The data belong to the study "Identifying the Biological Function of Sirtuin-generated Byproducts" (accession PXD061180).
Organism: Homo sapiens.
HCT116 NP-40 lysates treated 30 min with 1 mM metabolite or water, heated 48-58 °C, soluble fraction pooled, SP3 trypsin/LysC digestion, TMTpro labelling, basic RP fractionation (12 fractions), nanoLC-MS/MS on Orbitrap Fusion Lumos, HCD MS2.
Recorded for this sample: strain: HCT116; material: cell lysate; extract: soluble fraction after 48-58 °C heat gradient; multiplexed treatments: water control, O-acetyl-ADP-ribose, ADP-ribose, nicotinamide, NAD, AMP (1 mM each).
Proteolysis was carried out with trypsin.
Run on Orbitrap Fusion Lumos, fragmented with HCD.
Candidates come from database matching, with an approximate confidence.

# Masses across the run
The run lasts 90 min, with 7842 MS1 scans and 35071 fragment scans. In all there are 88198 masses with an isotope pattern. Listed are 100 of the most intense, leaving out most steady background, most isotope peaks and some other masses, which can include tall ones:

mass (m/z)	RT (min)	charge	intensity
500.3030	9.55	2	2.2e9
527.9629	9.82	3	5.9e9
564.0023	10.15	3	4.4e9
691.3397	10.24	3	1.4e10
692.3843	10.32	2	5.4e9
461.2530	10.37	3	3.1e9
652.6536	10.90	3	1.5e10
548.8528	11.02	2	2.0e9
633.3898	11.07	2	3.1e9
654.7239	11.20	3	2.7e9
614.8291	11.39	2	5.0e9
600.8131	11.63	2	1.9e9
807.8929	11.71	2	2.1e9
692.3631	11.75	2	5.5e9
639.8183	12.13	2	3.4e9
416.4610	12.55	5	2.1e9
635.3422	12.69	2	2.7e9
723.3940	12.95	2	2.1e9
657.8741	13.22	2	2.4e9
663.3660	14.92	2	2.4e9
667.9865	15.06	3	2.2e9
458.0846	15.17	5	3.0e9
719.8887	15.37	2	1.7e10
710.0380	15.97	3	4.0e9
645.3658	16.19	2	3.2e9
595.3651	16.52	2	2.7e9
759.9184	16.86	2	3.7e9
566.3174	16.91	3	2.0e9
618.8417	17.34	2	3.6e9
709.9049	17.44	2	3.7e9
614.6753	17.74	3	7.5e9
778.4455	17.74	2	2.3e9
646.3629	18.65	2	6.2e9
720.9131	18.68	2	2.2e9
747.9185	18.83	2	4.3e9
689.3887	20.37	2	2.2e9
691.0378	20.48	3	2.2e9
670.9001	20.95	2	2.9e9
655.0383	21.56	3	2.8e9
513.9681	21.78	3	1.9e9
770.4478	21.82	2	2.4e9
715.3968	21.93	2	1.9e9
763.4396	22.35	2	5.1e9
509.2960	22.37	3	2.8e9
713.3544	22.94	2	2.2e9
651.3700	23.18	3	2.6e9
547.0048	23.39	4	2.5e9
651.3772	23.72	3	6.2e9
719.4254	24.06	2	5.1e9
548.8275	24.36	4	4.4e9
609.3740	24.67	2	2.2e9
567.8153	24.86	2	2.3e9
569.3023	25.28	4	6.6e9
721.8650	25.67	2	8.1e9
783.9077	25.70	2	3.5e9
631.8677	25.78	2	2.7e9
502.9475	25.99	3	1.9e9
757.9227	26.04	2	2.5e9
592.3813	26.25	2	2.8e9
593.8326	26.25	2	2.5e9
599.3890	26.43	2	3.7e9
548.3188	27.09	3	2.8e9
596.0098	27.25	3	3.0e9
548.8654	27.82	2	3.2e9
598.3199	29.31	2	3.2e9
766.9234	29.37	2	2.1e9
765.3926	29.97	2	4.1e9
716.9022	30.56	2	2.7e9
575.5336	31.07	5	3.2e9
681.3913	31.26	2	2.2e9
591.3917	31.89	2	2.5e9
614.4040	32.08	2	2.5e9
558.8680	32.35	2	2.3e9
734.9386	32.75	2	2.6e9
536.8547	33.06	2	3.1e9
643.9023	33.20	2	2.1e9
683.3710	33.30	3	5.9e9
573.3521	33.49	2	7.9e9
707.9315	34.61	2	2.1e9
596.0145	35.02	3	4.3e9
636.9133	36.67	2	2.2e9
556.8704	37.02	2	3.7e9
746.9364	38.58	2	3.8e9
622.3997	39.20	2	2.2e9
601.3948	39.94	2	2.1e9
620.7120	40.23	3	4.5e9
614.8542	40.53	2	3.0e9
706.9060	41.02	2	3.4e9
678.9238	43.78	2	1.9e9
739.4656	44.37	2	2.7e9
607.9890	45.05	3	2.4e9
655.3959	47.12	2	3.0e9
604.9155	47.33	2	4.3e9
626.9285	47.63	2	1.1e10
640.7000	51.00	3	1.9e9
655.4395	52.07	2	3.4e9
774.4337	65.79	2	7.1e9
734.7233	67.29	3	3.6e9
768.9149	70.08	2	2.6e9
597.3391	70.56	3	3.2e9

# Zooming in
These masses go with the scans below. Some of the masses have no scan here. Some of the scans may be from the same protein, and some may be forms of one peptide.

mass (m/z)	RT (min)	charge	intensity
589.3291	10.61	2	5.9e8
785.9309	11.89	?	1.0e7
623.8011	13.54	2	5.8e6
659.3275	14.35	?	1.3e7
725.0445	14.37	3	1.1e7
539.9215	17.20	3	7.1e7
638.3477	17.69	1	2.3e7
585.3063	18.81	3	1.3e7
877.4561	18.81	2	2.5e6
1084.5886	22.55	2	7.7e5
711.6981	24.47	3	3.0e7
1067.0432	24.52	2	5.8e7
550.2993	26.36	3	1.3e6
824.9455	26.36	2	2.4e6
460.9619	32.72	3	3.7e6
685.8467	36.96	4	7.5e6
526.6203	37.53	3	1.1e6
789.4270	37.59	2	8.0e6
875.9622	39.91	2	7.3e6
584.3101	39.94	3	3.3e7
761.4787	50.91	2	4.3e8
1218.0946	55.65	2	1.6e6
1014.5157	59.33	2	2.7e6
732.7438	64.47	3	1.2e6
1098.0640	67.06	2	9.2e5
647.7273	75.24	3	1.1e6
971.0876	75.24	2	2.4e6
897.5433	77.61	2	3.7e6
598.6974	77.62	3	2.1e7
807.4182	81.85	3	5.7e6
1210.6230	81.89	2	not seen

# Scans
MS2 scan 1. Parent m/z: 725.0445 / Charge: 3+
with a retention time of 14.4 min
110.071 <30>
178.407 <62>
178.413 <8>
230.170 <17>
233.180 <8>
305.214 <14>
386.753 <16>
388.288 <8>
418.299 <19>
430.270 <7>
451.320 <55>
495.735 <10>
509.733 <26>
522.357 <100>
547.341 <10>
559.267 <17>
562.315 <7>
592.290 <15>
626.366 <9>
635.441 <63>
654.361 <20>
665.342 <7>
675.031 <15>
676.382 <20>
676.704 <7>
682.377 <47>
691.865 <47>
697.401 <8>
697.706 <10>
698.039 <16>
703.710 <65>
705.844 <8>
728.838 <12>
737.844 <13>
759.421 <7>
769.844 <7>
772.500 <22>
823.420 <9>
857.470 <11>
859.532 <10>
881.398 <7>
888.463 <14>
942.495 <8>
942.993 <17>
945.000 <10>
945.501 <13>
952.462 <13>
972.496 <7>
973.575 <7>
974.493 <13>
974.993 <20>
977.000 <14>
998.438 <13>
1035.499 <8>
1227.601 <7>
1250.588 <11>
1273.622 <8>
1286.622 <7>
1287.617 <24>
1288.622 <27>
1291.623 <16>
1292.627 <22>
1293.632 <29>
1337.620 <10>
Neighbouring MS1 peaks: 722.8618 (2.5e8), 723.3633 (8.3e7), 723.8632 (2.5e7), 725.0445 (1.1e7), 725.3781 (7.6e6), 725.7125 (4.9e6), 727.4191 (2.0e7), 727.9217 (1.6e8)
Leading candidate: [TMTpro]-IEEM[Oxidation]EM[Oxidation]TNSHLAK[TMTpro] (secure, 99%)
From: Leucine-rich repeat flightless-interacting protein 2 (LRRFIP2, Q9Y608)
Labelled peaks:
y2+ 522.357
precursor-CH4SO+++ 703.710
y3+ 635.441
y1+ 451.320
imm. H 110.071
y4+ 772.500
b3+ 676.382
b1+ 418.299
y4++ 386.753
b5-CH4SO+ 888.463
intact tag 305.214
b5+ 952.462
b8-CH4SO+ 1250.588
y5+ 859.532
b9-CH4SO+ 1337.620
b2+ 547.341
b4+ 823.420
b6-CH4SO+ 1035.499
y6+ 973.575
y5++ 430.270
b4-CH4SO+ 759.421
b10++ 769.844
Likely also present: [TMTpro]-GDDSFGDK[TMTpro]/2 at m/z 724.88, with b3+ 592.290, y5+ 857.470, y6+ 972.496, b7+ 998.438

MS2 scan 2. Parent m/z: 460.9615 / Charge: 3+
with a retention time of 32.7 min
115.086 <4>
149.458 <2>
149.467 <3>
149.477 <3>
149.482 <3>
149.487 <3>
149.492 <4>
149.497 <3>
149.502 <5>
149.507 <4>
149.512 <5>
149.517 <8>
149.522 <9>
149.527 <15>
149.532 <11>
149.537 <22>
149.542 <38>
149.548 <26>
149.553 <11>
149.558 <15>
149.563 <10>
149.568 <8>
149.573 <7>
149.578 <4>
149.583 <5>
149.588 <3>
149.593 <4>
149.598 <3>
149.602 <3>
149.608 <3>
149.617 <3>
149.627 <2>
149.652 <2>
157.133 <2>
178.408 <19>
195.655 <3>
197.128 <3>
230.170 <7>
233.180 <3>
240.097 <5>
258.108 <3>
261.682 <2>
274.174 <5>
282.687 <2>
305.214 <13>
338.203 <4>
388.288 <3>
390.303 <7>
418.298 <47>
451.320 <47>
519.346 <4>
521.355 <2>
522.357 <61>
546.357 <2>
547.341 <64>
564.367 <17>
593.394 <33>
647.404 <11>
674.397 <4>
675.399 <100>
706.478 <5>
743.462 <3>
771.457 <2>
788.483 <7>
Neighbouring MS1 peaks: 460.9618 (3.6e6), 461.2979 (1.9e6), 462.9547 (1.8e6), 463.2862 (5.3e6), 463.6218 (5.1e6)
Leading candidate: [TMTpro]-LEQLAAK[TMTpro] (secure, 99%)
From: E3 SUMO-protein ligase RanBP2 (RANBP2, P49792)
Labelled peaks:
b3+ 675.399
b2+ 547.341
y2+ 522.357
y1+ 451.320
b1+ 418.298
y3+ 593.394
intact tag 305.214
a3+ 647.404
a1+ 390.303
b4+ 788.483
int(EQ-H2O) 240.097
y4+ 706.478
a2+ 519.346
int(EQ) 258.108
b4-NH3+ 771.457
y2++ 261.682

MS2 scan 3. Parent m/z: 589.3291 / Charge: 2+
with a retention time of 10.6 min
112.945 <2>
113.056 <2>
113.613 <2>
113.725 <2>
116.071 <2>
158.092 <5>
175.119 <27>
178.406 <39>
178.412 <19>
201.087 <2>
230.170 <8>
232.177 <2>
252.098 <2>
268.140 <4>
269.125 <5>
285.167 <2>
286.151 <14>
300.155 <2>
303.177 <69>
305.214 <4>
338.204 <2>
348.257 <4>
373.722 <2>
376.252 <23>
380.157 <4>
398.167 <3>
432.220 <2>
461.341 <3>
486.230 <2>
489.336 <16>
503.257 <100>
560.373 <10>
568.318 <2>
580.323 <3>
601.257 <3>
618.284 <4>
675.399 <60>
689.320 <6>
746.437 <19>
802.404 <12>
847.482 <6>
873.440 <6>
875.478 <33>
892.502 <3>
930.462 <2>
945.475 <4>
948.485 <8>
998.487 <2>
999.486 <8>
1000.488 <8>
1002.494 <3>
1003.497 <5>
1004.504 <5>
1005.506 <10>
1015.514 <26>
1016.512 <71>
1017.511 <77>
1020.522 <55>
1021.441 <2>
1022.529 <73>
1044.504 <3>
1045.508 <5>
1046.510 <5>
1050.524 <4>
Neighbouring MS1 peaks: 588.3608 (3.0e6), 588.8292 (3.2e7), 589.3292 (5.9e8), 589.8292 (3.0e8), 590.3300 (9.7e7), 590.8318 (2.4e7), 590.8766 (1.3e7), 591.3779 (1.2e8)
Leading candidate: [TMTpro]-AIADAEQR (secure, 99%)
From: Keratin, type II cytoskeletal 8 (KRT8, P05787) (or a close relative)
Labelled peaks:
y4+ 503.257
y2+ 303.177
b4+ 675.399
b6+ 875.478
y1+ 175.119
b1+ 376.252
b5+ 746.437
b2+ 489.336
y2-NH3+ 286.151
y7+ 802.404
b3+ 560.373
y6+ 689.320
a6+ 847.482
y1-NH3+ 158.092
intact tag 305.214
a1+ 348.257
y5+ 618.284
precursor-H2O++ 580.323
y5-NH3+ 601.257
a2+ 461.341
int(AE) 201.087
y2-H2O+ 285.167
int(IAD) 300.155
y4-NH3+ 486.230
y3+ 432.220

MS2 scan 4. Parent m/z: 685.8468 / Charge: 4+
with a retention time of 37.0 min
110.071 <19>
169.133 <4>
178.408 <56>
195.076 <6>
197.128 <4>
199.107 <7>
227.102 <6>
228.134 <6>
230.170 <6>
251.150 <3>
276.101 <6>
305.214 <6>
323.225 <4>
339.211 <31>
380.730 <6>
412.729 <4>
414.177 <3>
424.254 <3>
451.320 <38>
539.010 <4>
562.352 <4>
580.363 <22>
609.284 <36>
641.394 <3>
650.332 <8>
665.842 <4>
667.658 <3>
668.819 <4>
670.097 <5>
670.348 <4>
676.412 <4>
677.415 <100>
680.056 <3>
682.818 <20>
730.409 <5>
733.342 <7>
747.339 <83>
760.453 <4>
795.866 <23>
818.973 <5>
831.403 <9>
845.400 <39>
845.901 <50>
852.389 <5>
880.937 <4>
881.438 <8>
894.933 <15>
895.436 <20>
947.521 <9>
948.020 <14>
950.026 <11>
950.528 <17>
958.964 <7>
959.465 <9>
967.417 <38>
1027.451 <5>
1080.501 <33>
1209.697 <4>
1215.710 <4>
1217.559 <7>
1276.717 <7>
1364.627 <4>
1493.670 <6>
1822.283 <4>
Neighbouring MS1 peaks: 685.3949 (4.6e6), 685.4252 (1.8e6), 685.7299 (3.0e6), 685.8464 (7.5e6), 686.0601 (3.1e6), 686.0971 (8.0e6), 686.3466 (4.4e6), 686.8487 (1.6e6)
Leading candidate: [TMTpro]-TEDSDDIHFEPVVQM[Oxidation]PEK[TMTpro] (secure, 99%)
From: E3 SUMO-protein ligase RanBP2 (RANBP2, P49792) (or a close relative)
Labelled peaks:
y3+ 677.415
b10++ 747.339
b12++ isotope 845.901
b12++ 845.400
b6+ 967.417
y1+ 451.320
b8++ 609.284
b7+ 1080.501
y3++ 339.211
b11++ 795.866
y2+ 580.363
b9++ 682.818
b13++ isotope 895.436
imm. H 110.071
b13++ 894.933
b14++ isotope 959.465
b3+ 650.332
b8+ 1217.559
b14++ 958.964
int(EP-CO) 199.107
y4-CH4SO++ 380.730
int(QM[Oxidation]) 276.101
intact tag 305.214
int(EP) 227.102
int(VQ) 228.134
b10+ 1493.670
b5+ 852.389
y4++ 412.729
int(PV-CO) 169.133
int(PV) 197.128
y2-H2O+ 562.352
b9+ 1364.627
y4-CH4SO+ 760.453
int(HFE) 414.177
int(PVVQ) 424.254
int(IH) 251.150

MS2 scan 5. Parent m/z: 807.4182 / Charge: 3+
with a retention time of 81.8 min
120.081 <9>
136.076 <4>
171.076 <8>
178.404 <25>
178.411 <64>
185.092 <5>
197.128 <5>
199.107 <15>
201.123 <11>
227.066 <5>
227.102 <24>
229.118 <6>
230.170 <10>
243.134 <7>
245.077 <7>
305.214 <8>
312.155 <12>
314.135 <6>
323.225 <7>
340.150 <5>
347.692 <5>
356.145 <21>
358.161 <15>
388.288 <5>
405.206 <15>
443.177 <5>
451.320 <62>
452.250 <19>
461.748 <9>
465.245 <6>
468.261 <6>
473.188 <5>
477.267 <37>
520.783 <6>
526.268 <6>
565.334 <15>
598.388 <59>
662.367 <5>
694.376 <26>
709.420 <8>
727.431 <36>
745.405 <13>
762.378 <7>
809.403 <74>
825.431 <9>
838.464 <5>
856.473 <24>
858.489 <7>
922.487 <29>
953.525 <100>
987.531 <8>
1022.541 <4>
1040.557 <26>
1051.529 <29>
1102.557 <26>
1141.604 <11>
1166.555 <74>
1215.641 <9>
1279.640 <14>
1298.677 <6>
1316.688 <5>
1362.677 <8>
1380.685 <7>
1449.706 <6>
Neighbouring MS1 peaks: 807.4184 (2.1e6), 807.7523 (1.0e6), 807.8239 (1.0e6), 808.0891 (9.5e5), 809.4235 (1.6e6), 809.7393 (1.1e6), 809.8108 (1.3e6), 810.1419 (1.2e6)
Leading candidate: [TMTpro]-M[Oxidation]LEDLEDLTSPEEFK[TMTpro] (secure, 99%)
From: Suppressor of fused homolog (SUFU, Q9UMX1)
Labelled peaks:
y5+ 953.525
b4+ 809.403
b7+ 1166.555
y1+ 451.320
y2+ 598.388
y5++ 477.267
y3+ 727.431
b5+ 922.487
b6+ 1051.529
y6+ 1040.557
b3+ 694.376
b7-CH4SO+ 1102.557
int(PE) 227.102
y4+ 856.473
int(PEE) 356.145
b1+ 452.250
int(PE-CO) 199.107
b2+ 565.334
int(LED) 358.161
b8+ 1279.640
b4-CH4SO+ 745.405
y7+ 1141.604
int(DL-CO) 201.123
imm. F 120.081
b8-CH4SO+ 1215.641
y3-H2O+ 709.420
b6-CH4SO+ 987.531
intact tag 305.214
b9-H2O+ 1362.677
int(ED) 245.077
int(LE) 243.134
b5-CH4SO+ 858.489
b9+ 1380.685
y6++ 520.783
b10-H2O+ 1449.706
int(DL) 229.118
int(SPE) 314.135
y5-H2O++ 468.261
int(ED-H2O) 227.066
b9-CH4SO+ 1316.688
int(DLED) 473.188
int(SP) 185.092
int(LED-H2O) 340.150
y4-H2O+ 838.464
int(SPEE) 443.177
y6-H2O+ 1022.541

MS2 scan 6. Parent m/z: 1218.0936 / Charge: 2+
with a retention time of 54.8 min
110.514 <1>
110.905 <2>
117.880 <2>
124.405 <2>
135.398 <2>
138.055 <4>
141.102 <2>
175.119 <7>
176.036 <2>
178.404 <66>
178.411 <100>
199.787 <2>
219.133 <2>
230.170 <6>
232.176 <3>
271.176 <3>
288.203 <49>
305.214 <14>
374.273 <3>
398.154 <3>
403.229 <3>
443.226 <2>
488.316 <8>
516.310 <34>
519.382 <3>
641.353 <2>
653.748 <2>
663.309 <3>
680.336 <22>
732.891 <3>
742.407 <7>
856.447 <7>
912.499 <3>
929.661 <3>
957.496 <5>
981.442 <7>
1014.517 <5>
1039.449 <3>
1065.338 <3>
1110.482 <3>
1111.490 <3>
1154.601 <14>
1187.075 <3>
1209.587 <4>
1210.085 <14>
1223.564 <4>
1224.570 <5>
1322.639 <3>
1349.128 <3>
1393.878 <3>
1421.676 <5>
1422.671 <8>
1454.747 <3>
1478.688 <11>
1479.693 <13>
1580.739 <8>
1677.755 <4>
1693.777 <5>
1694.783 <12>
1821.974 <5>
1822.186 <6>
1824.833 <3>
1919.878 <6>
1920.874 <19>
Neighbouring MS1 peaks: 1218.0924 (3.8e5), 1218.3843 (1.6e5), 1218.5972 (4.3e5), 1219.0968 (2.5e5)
Leading candidate: [TMTpro]-PNPENTGPTLEWDNYDLR (secure, 99%)
From: E3 SUMO-protein ligase RanBP2 (RANBP2, P49792) (or a close relative)
Labelled peaks:
y2+ 288.203
b2+ 516.310
y5+ 680.336
intact tag 305.214
y12+ isotope 1479.693
y12+ 1478.688
a2+ 488.316
y1+ 175.119
y7+ 981.442
b4+ 742.407
b5+ 856.447
y16+ 1919.878
b6+ 957.496
b7+ 1014.517
y14+ 1693.777
y9+ isotope 1224.570
y11+ 1421.676
precursor-NH3++ 1209.587
y9+ 1223.564
y8+ isotope 1111.490
y3+ 403.229
a1+ 374.273
y2-NH3+ 271.176
y8+ 1110.482
b11+ 1454.747
y5-NH3+ 663.309

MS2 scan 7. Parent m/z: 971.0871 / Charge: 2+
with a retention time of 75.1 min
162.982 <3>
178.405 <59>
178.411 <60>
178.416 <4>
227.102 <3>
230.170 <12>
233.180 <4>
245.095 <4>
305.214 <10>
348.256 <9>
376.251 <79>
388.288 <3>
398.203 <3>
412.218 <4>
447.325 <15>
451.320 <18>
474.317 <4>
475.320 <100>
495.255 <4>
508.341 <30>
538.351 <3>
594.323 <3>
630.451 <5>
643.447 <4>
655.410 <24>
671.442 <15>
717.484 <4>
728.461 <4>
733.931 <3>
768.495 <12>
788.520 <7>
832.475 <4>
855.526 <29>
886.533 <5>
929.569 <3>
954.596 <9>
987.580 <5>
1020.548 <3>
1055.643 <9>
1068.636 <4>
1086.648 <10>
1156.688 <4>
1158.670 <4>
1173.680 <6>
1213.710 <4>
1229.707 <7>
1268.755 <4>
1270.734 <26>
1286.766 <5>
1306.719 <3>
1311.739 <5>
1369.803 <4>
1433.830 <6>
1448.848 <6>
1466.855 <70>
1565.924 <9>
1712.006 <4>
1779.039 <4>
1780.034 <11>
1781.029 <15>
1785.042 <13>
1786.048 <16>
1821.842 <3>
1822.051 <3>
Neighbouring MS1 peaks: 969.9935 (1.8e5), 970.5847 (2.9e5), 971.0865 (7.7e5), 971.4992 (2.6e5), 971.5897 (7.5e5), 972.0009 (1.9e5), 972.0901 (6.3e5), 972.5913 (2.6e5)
Leading candidate: [TMTpro]-AVPVGGTTVSLFGK[TMTpro] (secure, 99%)
From: Phosphatidylinositol 3-kinase catalytic subunit type 3 (PIK3C3, Q8NEB9)
Labelled peaks:
b2+ 475.320
b1+ 376.251
y12+ 1466.855
y2+ 508.341
y5+ 855.526
y10+ 1270.734
y3+ 655.410
y1+ 451.320
a2+ 447.325
b4+ 671.442
y4+ 768.495
intact tag 305.214
b9+ 1086.648
a1+ 348.256
y6+ 954.596
y7+ 1055.643
y13+ 1565.924
y12-H2O+ 1448.848
b12+ 1433.830
b10+ 1173.680
b7+ 886.533
b8+ 987.580
b11+ 1286.766
y11+ 1369.803
y8+ 1156.688
b11-H2O+ 1268.755
y9+ 1213.710
b9-H2O+ 1068.636
int(PVGGT) 412.218
b5+ 728.461
a4+ 643.447
y12++ 733.931

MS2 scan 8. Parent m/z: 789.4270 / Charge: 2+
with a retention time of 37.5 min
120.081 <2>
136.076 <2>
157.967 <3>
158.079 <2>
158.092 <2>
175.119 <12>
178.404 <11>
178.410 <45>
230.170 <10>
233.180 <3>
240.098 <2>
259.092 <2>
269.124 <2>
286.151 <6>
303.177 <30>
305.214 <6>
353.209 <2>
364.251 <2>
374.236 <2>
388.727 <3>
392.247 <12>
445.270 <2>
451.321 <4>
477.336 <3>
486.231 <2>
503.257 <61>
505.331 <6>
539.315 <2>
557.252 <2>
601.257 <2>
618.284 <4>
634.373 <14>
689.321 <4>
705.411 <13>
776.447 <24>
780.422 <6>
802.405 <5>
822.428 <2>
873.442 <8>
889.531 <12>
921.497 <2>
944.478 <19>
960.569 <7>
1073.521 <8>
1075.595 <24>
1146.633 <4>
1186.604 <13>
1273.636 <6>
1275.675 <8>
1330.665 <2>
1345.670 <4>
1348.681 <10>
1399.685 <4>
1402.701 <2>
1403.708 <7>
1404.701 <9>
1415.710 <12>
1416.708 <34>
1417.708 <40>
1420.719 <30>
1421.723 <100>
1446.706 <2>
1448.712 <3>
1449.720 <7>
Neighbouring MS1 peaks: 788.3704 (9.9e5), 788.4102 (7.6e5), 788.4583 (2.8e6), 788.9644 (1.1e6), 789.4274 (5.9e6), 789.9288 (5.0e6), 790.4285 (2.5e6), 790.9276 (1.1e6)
Relative to scan 3, this peptide measures about 400.20 Da heavier. Recurring here: that scan's y1+, y2+, y4+, y5+, y6+ and y7+. Moved by the same mass: that scan's b1+ to 776.447 (b5+ here), b2+ to 889.531 (b6+ here), b3+ to 960.569 (b7+ here), b4+ to 1075.595 (b8+ here), b5+ to 1146.633 (b9+ here).
Leading candidate: [TMTpro]-SLEAAIADAEQR (secure, 99%)
From: Keratin, type II cytoskeletal 8 (KRT8, P05787) (or a close relative)
Labelled peaks:
y4+ 503.257
y2+ 303.177
b5+ 776.447
b8+ 1075.595
y9+ 944.478
b3+ 634.373
b4+ 705.411
y11+ 1186.604
y1+ 175.119
b6+ 889.531
b1+ 392.247
b10+ 1275.675
y8+ 873.442
y10+ 1073.521
b7+ 960.569
y2-NH3+ 286.151
b2+ 505.331
intact tag 305.214
precursor-H2O++ 780.422
y7+ 802.405
y6+ 689.321
y5+ 618.284
b9+ 1146.633
a2+ 477.336
y1-NH3+ 158.092
y4-NH3+ 486.231
a1+ 364.251
y5-NH3+ 601.257

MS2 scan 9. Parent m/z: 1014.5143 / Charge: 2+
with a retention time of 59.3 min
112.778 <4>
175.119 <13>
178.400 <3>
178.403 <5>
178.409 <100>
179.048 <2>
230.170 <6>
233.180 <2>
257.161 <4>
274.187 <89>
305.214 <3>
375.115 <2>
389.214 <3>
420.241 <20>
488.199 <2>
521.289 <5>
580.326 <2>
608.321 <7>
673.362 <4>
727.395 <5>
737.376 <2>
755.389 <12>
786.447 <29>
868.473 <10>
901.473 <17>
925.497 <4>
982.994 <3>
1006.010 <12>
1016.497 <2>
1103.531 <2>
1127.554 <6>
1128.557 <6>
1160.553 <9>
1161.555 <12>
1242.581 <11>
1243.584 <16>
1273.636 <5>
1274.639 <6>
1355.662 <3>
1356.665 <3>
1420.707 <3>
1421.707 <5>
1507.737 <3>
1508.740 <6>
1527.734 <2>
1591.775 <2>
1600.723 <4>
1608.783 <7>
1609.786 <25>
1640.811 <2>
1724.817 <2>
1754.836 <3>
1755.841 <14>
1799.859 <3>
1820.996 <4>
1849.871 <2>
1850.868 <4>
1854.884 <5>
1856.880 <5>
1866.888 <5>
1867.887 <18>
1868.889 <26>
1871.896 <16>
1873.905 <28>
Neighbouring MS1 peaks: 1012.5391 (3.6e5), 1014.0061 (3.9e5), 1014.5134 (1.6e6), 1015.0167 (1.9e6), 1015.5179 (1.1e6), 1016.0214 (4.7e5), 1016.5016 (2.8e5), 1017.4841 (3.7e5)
Leading candidate: [TMTpro]-DTSFLGSDDIGNIDVR (secure, 99%)
From: E3 SUMO-protein ligase RanBP2 (RANBP2, P49792)
Labelled peaks:
y2+ 274.187
y7+ 786.447
b1+ 420.241
y8+ 901.473
b9+ isotope 1243.584
y1+ 175.119
y11+ isotope 1161.555
b4+ 755.389
b9+ 1242.581
b5+ 868.473
y11+ 1160.553
b3+ 608.321
y15+ 1608.783
b8+ isotope 1128.557
b8+ 1127.554
y12+ isotope 1274.639
b2+ 521.289
y12+ 1273.636
a4+ 727.395
y2-NH3+ 257.161
b6+ 925.497
y6+ 673.362
b14+ 1754.836
b10+ isotope 1356.665
intact tag 305.214
b10+ 1355.662
y13+ 1420.707
y3+ 389.214
y14+ 1507.737
y10+ 1103.531
b4-H2O+ 737.376
y9+ 1016.497
a3+ 580.326
int(GSDD) 375.115

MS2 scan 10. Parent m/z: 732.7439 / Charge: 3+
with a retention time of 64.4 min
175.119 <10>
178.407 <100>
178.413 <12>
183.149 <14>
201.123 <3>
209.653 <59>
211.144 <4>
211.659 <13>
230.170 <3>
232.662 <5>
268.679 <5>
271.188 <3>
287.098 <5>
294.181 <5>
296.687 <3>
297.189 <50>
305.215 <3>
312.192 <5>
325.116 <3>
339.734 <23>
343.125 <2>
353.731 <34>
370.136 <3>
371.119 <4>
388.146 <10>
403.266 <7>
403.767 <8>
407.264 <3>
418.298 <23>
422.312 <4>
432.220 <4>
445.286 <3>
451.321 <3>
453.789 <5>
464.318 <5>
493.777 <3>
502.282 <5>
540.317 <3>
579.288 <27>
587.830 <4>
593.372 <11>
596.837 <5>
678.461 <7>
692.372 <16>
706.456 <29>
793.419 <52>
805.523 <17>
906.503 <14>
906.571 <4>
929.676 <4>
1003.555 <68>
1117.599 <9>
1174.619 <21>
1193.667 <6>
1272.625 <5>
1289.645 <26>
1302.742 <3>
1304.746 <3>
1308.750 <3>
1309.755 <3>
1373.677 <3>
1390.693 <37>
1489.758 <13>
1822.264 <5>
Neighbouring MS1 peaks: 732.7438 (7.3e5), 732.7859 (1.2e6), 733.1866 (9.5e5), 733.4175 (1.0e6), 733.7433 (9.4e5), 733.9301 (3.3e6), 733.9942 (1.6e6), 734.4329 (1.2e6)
Leading candidate: unassigned

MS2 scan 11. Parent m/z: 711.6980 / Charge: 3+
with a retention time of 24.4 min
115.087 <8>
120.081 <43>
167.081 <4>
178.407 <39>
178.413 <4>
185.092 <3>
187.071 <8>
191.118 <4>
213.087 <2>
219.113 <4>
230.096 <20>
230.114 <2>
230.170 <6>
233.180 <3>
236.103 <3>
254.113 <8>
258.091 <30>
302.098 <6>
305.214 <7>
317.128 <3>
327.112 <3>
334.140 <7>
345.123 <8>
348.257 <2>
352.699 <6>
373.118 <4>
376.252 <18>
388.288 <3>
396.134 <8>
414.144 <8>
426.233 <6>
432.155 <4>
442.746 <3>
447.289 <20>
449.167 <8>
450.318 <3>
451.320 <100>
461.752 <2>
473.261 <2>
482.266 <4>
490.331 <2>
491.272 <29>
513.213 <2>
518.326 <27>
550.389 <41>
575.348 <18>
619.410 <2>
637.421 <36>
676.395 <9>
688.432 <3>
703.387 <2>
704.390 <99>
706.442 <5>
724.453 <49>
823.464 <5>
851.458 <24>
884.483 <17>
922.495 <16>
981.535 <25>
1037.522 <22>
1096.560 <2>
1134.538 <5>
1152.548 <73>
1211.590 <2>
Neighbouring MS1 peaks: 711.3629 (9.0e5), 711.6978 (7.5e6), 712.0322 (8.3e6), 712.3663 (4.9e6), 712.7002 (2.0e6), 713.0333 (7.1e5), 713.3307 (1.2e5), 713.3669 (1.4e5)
Leading candidate: [TMTpro]-AAAGEFADDPC[Carbamidomethyl]SSVK[TMTpro] (secure, 99%)
From: Catenin alpha-1 (CTNNA1, P35221)
Labelled peaks:
y1+ 451.320
b5+ 704.390
b9+ 1152.548
y4+ 724.453
imm. F 120.081
y2+ 550.389
y3+ 637.421
int(PC[Carbamidomethyl]) 258.091
y6++ 491.272
b3+ 518.326
y6+ 981.535
b6+ 851.458
b8+ 1037.522
int(PC[Carbamidomethyl]-CO) 230.096
b2+ 447.289
b4+ 575.348
b1+ 376.252
y5+ 884.483
b7+ 922.495
a5+ 676.395
int(PC[Carbamidomethyl]S) 345.123
int(FADD) 449.167
int(GE) 187.071
int(GEF) 334.140
intact tag 305.214
int(ADD) 302.098
a6+ 823.464
b9-H2O+ 1134.538
y4-H2O+ 706.442
int(FA-CO) 191.118
int(FA) 219.113
int(PC[Carbamidomethyl]SS) 432.155
int(DPC[Carbamidomethyl]) 373.118
y6-H2O++ 482.266
y5++ 442.746
int(DP-CO) 185.092
int(PC[Carbamidomethyl]S-H2O) 327.112
y8+ 1211.590
y7+ 1096.560
y3-H2O+ 619.410
a3+ 490.331
int(DP) 213.087
a1+ 348.257

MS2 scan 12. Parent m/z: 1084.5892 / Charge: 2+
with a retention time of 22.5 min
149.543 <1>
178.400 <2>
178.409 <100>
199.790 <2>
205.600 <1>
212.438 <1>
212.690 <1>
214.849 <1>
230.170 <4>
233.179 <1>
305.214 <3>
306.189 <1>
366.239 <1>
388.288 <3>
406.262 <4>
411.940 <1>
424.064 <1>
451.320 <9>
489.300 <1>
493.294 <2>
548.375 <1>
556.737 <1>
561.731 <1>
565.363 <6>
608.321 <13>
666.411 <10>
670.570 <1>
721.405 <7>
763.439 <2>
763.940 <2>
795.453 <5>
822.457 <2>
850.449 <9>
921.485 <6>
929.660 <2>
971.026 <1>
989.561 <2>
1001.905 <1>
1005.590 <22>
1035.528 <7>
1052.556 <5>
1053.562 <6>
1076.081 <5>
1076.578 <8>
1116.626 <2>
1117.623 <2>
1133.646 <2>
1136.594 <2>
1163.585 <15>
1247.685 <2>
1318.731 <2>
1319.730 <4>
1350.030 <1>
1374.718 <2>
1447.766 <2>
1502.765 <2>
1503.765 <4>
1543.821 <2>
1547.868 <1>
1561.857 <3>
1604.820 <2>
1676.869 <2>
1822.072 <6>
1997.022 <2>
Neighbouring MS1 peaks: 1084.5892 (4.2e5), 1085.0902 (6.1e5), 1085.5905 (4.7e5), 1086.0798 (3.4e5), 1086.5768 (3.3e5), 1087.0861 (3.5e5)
Leading candidate: [TMTpro]-TSDIEANQPLETNK[TMTpro] (secure, 99%)
From: UBAP1-MVB12-associated (UMA)-domain containing protein 1 (UMAD1, C9J7I0)
Labelled peaks:
y6+ 1005.590
b8+ 1163.585
b3+ 608.321
y3+ 666.411
y1+ 451.320
b5+ 850.449
precursor-NH3++ isotope 1076.578
b7+ 1035.528
b4+ 721.405
b6+ 921.485
y2+ 565.363
precursor-NH3++ 1076.081
y4+ 795.453
b1+ 406.262
intact tag 305.214
b2+ 493.294
y7-NH3+ isotope 1117.623
y7-NH3+ 1116.626
y11-NH3+ 1543.821
y8+ 1247.685
y9+ 1318.731
a5+ 822.457
y10+ 1447.766
y7+ 1133.646
b11+ 1502.765

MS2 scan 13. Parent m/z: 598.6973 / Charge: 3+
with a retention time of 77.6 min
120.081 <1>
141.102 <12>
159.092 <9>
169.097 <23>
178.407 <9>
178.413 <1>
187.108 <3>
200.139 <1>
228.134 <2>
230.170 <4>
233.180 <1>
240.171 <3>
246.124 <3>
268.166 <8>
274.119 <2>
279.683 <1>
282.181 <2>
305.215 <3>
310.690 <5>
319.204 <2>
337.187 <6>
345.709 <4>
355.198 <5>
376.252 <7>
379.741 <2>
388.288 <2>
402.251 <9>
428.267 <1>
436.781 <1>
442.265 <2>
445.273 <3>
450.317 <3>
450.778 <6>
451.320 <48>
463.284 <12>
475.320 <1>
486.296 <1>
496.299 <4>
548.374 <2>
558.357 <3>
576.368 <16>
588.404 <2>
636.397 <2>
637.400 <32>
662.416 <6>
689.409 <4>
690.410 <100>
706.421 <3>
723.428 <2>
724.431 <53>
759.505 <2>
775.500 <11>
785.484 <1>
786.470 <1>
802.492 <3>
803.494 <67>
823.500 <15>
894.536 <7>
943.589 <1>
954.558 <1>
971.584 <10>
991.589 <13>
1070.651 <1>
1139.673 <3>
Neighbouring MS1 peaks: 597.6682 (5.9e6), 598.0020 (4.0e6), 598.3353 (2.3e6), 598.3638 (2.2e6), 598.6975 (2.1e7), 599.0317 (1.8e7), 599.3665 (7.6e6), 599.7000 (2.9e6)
Leading candidate: [TMTpro]-ASLNLPAVSWK[TMTpro] (secure, 99%)
From: Catenin alpha-1 (CTNNA1, P35221)
Labelled peaks:
b4+ 690.410
b5+ 803.494
y3+ 724.431
y1+ 451.320
y2+ 637.400
int(PA) 169.097
b3+ 576.368
y4+ 823.500
y6+ 991.589
b2+ 463.284
int(PA-CO) 141.102
a5+ 775.500
b7+ 971.584
imm. W 159.092
int(PAV) 268.166
y5+ 894.536
b1+ 376.252
a4+ 662.416
y2-NH3++ 310.690
int(PAVS) 355.198
y6++ 496.299
b2-H2O+ 445.273
int(SW-CO) 246.124
y3-H2O+ 706.421
b9-H2O+ 1139.673
intact tag 305.215
b3-H2O+ 558.357
int(VS) 187.108
int(SW) 274.119
int(LPA) 282.181
y2++ 319.204
a3+ 548.374
int(LN) 228.134
b5-H2O+ 785.484
b5-NH3+ 786.470
b7-NH3+ 954.558
a7+ 943.589
b8+ 1070.651
int(LN-CO) 200.139

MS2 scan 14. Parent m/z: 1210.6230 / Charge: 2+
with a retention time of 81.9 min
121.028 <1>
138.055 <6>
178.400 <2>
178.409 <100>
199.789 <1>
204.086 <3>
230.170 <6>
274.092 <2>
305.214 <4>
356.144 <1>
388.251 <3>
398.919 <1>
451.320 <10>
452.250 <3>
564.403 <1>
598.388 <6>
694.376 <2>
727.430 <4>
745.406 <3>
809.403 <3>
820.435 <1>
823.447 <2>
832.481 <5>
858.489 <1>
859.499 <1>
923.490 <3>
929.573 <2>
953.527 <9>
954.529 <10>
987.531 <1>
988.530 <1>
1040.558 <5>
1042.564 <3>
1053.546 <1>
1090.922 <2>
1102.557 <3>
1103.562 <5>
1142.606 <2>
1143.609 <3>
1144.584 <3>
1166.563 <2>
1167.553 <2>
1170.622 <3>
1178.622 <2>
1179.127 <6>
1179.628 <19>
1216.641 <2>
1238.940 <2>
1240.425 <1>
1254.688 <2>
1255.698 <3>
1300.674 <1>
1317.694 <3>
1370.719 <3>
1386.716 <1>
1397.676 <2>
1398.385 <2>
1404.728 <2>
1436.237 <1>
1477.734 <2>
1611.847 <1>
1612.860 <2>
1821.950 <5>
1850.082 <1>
Same neutral mass as scan 5, at another charge and at about the same time. The peaks in common include scan 5's b3+, b4+, b7+, y1+, y2+, y3+, y5+ and y6+.
Leading candidate: [TMTpro]-M[Oxidation]LEDLEDLTSPEEFK[TMTpro] (secure, 99%)
From: Suppressor of fused homolog (SUFU, Q9UMX1)
Labelled peaks:
y5+ isotope 954.529
y1+ 451.320
y5+ 953.527
y2+ 598.388
precursor-CH4SO++ isotope 1179.127
y6+ 1040.558
y3+ 727.430
intact tag 305.214
b4-CH4SO+ 745.406
b1+ 452.250
b7-CH4SO+ 1102.557
b4+ 809.403
y11+ isotope 1612.860
precursor-CH4SO++ 1178.622
y8+ 1254.688
b7+ 1166.563
b3+ 694.376
b6-CH4SO+ isotope 988.530
b6-CH4SO+ 987.531
y11+ 1611.847
b5-CH4SO+ isotope 859.499
b5-CH4SO+ 858.489

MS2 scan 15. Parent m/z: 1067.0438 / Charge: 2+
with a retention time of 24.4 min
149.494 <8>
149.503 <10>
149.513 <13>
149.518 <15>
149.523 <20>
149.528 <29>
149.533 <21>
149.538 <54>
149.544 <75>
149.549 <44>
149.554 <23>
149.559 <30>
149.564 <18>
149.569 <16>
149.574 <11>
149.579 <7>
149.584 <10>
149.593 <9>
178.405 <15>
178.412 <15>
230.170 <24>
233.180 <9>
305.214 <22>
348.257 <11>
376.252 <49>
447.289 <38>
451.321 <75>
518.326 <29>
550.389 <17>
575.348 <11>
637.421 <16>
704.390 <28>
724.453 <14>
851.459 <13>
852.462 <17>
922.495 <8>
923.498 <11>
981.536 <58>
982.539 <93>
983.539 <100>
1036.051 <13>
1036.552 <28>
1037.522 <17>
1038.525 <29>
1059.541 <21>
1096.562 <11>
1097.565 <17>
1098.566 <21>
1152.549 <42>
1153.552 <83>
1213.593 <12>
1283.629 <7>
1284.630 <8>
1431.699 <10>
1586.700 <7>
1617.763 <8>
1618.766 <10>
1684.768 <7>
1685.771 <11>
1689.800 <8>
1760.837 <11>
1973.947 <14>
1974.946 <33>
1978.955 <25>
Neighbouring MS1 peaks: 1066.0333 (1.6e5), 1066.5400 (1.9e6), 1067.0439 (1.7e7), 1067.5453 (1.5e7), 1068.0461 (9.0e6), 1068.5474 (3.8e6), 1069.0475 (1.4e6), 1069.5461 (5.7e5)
Same neutral mass as scan 11, at another charge and at about the same time. Shared peaks include scan 11's b8+, b9+, y1+, y2+, y3+, y4+, y6+ and y7+.
Leading candidate: [TMTpro]-AAAGEFADDPC[Carbamidomethyl]SSVK[TMTpro] (secure, 99%)
From: Catenin alpha-1 (CTNNA1, P35221)
Labelled peaks:
y1+ 451.321
y6+ 981.536
b1+ 376.252
b9+ 1152.549
b2+ 447.289
b3+ 518.326
b5+ 704.390
intact tag 305.214
b8+ 1037.522
y2+ 550.389
y3+ 637.421
y4+ 724.453
b6+ 851.459
a1+ 348.257
b4+ 575.348
y7+ 1096.562
b7+ 922.495

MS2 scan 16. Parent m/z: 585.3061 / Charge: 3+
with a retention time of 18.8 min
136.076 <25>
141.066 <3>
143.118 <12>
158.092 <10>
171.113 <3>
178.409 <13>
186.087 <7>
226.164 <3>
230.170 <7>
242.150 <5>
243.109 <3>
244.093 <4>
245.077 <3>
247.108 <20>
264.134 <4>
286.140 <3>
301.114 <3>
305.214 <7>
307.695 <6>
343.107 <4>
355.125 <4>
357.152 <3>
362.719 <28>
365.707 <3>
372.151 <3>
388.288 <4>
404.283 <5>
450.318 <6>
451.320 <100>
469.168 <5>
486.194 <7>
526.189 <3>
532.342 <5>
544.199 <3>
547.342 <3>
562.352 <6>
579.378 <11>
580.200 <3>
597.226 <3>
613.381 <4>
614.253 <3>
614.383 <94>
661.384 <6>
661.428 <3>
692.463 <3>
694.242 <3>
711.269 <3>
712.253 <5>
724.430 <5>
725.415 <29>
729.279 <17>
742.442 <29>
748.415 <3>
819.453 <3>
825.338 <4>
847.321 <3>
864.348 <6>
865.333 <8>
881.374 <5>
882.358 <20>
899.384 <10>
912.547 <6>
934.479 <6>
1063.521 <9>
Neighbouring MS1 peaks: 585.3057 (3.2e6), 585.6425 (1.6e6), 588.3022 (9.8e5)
Leading candidate: NAGNEQDLGIQYK[TMTpro] (secure, 99%)
From: Catenin alpha-1 (CTNNA1, P35221)
Labelled peaks:
y1+ 451.320
y2+ 614.383
y3+ 742.442
y3-NH3+ 725.415
imm. Y 136.076
b9-NH3+ 882.358
b7+ 729.279
int(LG-CO) 143.118
b9+ 899.384
a2+ 158.092
b2+ 186.087
intact tag 305.214
b5+ 486.194
y2++ 307.695
y5+ 912.547
y3-H2O+ 724.430
b7-NH3+ 712.253
int(IQ) 242.150
b9-H2O+ 881.374
b5-NH3+ 469.168
int(NE) 244.093
b8-NH3+ 825.338
b6-NH3+ 597.226
b4+ 357.152
b7-H2O+ 711.269
int(LG) 171.113
int(DLG) 286.140
int(NEQ) 372.151
int(GNE) 301.114
b3+ 243.109
b6+ 614.253
y1++ 226.164

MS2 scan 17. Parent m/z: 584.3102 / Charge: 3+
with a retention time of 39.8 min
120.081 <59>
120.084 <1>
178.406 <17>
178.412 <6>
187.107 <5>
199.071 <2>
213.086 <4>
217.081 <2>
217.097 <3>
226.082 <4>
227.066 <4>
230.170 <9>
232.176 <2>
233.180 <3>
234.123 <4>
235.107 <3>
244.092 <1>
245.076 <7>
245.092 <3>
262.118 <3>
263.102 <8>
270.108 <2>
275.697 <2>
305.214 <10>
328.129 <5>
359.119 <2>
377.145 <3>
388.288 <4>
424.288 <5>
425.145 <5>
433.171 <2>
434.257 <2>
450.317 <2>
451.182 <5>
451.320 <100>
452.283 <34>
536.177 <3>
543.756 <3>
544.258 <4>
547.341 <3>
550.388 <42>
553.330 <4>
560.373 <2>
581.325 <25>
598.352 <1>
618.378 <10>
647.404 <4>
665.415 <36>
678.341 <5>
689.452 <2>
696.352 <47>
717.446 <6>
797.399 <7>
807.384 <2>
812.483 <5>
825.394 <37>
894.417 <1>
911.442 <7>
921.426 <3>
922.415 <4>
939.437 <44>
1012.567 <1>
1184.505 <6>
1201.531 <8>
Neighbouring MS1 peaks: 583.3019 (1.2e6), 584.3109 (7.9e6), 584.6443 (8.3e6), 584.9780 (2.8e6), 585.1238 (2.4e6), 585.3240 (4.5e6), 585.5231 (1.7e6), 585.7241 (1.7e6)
Leading candidate: [TMTpro]-FEDENFDVK[TMTpro] (secure, 99%)
From: E3 SUMO-protein ligase RanBP2 (RANBP2, P49792)
Labelled peaks:
y1+ 451.320
imm. F 120.081
b3+ 696.352
b5+ 939.437
y2+ 550.388
b4+ 825.394
y3+ 665.415
b1+ 452.283
b2+ 581.325
intact tag 305.214
int(FD) 263.102
b7+ 1201.531
a5+ 911.442
int(ED) 245.076
a4+ 797.399
b7-NH3+ 1184.505
y4+ 812.483
b3-H2O+ 678.341
a1+ 424.288
a2+ 553.330
b5-NH3+ 922.415
int(ED-H2O) 227.066
int(EN-H2O) 226.082
int(NF-CO) 234.123
y3-H2O+ 647.404
int(FD-CO) 235.107
int(NF) 262.118
b5-H2O+ 921.426
int(NFD) 377.145
b4-H2O+ 807.384
int(DEN) 359.119
int(ED-CO) 217.081
y2++ 275.697
int(EN) 244.092

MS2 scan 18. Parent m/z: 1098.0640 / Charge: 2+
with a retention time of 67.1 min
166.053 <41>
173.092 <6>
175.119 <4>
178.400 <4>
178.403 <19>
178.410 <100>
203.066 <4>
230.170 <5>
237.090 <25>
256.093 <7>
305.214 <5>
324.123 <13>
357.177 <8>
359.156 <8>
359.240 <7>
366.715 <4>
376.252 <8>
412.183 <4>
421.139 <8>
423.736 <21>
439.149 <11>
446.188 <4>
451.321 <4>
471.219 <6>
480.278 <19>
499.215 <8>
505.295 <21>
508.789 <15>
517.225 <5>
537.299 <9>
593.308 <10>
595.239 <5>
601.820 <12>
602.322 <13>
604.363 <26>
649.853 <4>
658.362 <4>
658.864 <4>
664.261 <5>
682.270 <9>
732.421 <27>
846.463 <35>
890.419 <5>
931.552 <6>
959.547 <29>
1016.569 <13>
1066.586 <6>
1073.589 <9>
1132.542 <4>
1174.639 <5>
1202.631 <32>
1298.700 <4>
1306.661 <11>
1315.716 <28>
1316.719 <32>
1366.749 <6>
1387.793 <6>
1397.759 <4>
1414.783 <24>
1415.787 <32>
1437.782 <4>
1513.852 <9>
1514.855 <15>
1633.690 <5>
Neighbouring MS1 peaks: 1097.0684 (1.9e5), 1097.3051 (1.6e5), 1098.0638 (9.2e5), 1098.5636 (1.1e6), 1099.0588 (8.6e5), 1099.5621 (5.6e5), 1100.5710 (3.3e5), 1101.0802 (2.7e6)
Leading candidate: [TMTpro]-AEVQNLGGELVVSGVDSAM[Oxidation] (secure, 99%)
From: Catenin alpha-1 (CTNNA1, P35221)
Labelled peaks:
y1+ 166.053
b5+ 846.463
b10+ isotope 1316.719
b9+ 1202.631
b11+ isotope 1415.787
b6+ 959.547
b10+ 1315.716
b4+ 732.421
b3+ 604.363
y2+ 237.090
b11+ 1414.783
b2+ 505.295
b12+ isotope 1514.855
b7+ 1016.569
y3+ 324.123
y4+ 439.149
b8+ 1073.589
y7+ 682.270
b12+ 1513.852
int(EVQ) 357.177
int(SGVD) 359.156
y4-H2O+ 421.139
b1+ 376.252
int(EVQN) 471.219
a6+ 931.552
y2-CH4SO+ 173.092
intact tag 305.214
a9+ 1174.639
y7-H2O+ 664.261
y6+ 595.239
int(DS) 203.066
b10-NH3+ 1298.700
b11-NH3+ 1397.759

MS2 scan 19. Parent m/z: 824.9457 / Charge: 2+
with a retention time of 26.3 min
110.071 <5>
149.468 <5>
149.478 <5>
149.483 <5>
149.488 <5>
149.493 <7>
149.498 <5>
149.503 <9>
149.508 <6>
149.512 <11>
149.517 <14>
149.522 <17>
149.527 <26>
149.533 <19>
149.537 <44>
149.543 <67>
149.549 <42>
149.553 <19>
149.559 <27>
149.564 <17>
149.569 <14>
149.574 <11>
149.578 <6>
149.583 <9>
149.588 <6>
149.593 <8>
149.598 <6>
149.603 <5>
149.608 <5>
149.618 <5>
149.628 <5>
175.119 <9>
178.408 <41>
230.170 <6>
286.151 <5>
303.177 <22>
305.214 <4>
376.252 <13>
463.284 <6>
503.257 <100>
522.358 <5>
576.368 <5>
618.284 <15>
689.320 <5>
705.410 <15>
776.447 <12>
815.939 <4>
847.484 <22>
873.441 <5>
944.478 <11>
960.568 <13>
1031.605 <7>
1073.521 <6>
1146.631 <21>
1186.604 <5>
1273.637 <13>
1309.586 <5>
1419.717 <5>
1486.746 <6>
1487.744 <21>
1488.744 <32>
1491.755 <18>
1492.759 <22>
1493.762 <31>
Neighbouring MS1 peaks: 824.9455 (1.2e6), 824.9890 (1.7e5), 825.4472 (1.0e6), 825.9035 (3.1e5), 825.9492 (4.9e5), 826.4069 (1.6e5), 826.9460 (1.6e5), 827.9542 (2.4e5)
Relative to scan 8, this peptide measures about 71.04 Da heavier. Recurring here: scan 8's y2+, y4+, y5+, y6+, y8+, y9+, y10+ and y11+. Moved by the same mass: that scan's b1+ to 463.284 (b2+ here), b2+ to 576.368 (b3+ here), b3+ to 705.410 (b4+ here), b4+ to 776.447 (b5+ here), b5+ to 847.484 (b6+ here).
Leading candidate: [TMTpro]-ASLEAAIADAEQR (secure, 99%)
From: Keratin, type II cytoskeletal 8 (KRT8, P05787) (or a close relative)
Labelled peaks:
y4+ 503.257
b6+ 847.484
y2+ 303.177
b9+ 1146.631
y5+ 618.284
b4+ 705.410
b7+ 960.568
y12+ 1273.637
b1+ 376.252
b5+ 776.447
y9+ 944.478
y1+ 175.119
b8+ 1031.605
b2+ 463.284
y10+ 1073.521
b3+ 576.368
y2-NH3+ 286.151
y11+ 1186.604
y6+ 689.320
y8+ 873.441
intact tag 305.214
precursor-H2O++ 815.939

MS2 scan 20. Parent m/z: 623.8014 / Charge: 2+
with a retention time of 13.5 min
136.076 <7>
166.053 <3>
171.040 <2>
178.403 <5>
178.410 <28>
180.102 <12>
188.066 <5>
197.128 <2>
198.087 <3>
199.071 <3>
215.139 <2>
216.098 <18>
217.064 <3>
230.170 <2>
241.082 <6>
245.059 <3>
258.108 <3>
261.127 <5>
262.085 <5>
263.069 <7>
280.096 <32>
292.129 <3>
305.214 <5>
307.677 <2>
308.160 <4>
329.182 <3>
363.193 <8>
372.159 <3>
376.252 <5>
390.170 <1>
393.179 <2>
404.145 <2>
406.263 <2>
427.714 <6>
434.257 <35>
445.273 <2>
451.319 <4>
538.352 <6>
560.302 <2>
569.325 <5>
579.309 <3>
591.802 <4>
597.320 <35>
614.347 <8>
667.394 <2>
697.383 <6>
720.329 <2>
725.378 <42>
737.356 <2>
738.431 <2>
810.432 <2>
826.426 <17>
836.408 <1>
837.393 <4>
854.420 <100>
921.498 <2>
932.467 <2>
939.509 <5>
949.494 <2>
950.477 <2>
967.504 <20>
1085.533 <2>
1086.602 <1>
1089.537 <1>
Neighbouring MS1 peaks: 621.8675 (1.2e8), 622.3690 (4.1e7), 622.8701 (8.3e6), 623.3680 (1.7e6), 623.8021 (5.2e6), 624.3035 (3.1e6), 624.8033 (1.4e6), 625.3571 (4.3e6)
Leading candidate: [TMTpro]-EYQELM[Oxidation]N (secure, 99%)
From: Keratin, type II cytoskeletal 8 (KRT8, P05787) (or a close relative)
Labelled peaks:
b4+ 854.420
b3+ 725.378
b1+ 434.257
b2+ 597.320
y2+ 280.096
b5+ 967.504
y2-CH4SO+ 216.098
a4+ 826.426
y2-NH3+ 263.069
imm. Y 136.076
a3+ 697.383
a5+ 939.509
a2+ 569.325
y2-H2O+ 262.085
intact tag 305.214
int(LM[Oxidation]) 261.127
b4-NH3+ 837.393
precursor-CH4SO++ 591.802
y3-CH4SO+ 329.182
int(YQ) 292.129
b2-H2O+ 579.309
int(QE) 258.108
int(ELM[Oxidation]-H2O) 372.159
y3+ 393.179
b5-NH3+ 950.477
a1+ 406.263
b5-H2O+ 949.494
int(ELM[Oxidation]) 390.170
b4-H2O+ 836.408

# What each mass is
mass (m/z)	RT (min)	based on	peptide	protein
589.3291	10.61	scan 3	[TMTpro]-AIADAEQR	KRT8 (or a close relative)
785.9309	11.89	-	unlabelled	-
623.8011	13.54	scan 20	[TMTpro]-EYQELM[Oxidation]N	KRT8 (or a close relative)
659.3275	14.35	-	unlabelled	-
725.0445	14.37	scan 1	[TMTpro]-IEEM[Oxidation]EM[Oxidation]TNSHLAK[TMTpro]	LRRFIP2
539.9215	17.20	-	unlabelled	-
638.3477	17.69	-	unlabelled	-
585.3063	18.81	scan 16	NAGNEQDLGIQYK[TMTpro]	CTNNA1
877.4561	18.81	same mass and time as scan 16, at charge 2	NAGNEQDLGIQYK[TMTpro]	CTNNA1
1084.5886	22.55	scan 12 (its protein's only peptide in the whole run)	[TMTpro]-TSDIEANQPLETNK[TMTpro]	UMAD1 (rests on one peptide)
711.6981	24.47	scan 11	[TMTpro]-AAAGEFADDPC[Carbamidomethyl]SSVK[TMTpro]	CTNNA1
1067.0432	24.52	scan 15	[TMTpro]-AAAGEFADDPC[Carbamidomethyl]SSVK[TMTpro]	CTNNA1
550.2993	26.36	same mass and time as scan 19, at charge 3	[TMTpro]-ASLEAAIADAEQR	KRT8 (or a close relative)
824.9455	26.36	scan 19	[TMTpro]-ASLEAAIADAEQR	KRT8 (or a close relative)
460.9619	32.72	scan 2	[TMTpro]-LEQLAAK[TMTpro]	RANBP2
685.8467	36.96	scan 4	[TMTpro]-TEDSDDIHFEPVVQM[Oxidation]PEK[TMTpro]	RANBP2 (or a close relative)
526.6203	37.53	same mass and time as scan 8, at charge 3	[TMTpro]-SLEAAIADAEQR	KRT8 (or a close relative)
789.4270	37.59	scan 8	[TMTpro]-SLEAAIADAEQR	KRT8 (or a close relative)
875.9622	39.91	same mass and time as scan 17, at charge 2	[TMTpro]-FEDENFDVK[TMTpro]	RANBP2
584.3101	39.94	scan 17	[TMTpro]-FEDENFDVK[TMTpro]	RANBP2
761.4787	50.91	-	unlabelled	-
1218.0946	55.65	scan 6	[TMTpro]-PNPENTGPTLEWDNYDLR	RANBP2 (or a close relative)
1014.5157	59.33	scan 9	[TMTpro]-DTSFLGSDDIGNIDVR	RANBP2
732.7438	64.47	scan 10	unlabelled	-
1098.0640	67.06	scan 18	[TMTpro]-AEVQNLGGELVVSGVDSAM[Oxidation]	CTNNA1
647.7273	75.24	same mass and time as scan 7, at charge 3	[TMTpro]-AVPVGGTTVSLFGK[TMTpro]	PIK3C3
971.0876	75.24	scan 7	[TMTpro]-AVPVGGTTVSLFGK[TMTpro]	PIK3C3
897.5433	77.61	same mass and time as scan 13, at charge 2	[TMTpro]-ASLNLPAVSWK[TMTpro]	CTNNA1
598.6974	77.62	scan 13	[TMTpro]-ASLNLPAVSWK[TMTpro]	CTNNA1
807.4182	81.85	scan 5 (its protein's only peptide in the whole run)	[TMTpro]-M[Oxidation]LEDLEDLTSPEEFK[TMTpro]	SUFU (rests on one peptide)
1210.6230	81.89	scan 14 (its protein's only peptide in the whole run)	[TMTpro]-M[Oxidation]LEDLEDLTSPEEFK[TMTpro]	SUFU (rests on one peptide)

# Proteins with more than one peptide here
- Scans 2, 4, 6, 9 and 17: 5 peptides of E3 SUMO-protein ligase RanBP2 (RANBP2, P49792). These scans cover residues 397-412, 2005-2022, 2119-2125, 2213-2230 and 3143-3151 of its 3224 residues. 2 of the peptides could also come from a close relative.
- Scans 3, 8, 19 and 20: 4 peptides of Keratin, type II cytoskeletal 8 (KRT8, P05787). These scans cover residues 329-341 and 373-379 of its 483 residues. 2 of the peptides could also come from a close relative.
- Scans 11, 13, 15, 16 and 18: 4 peptides of Catenin alpha-1 (CTNNA1, P35221). These scans cover residues 106-120, 166-178, 798-816 and 850-860 of its 906 residues.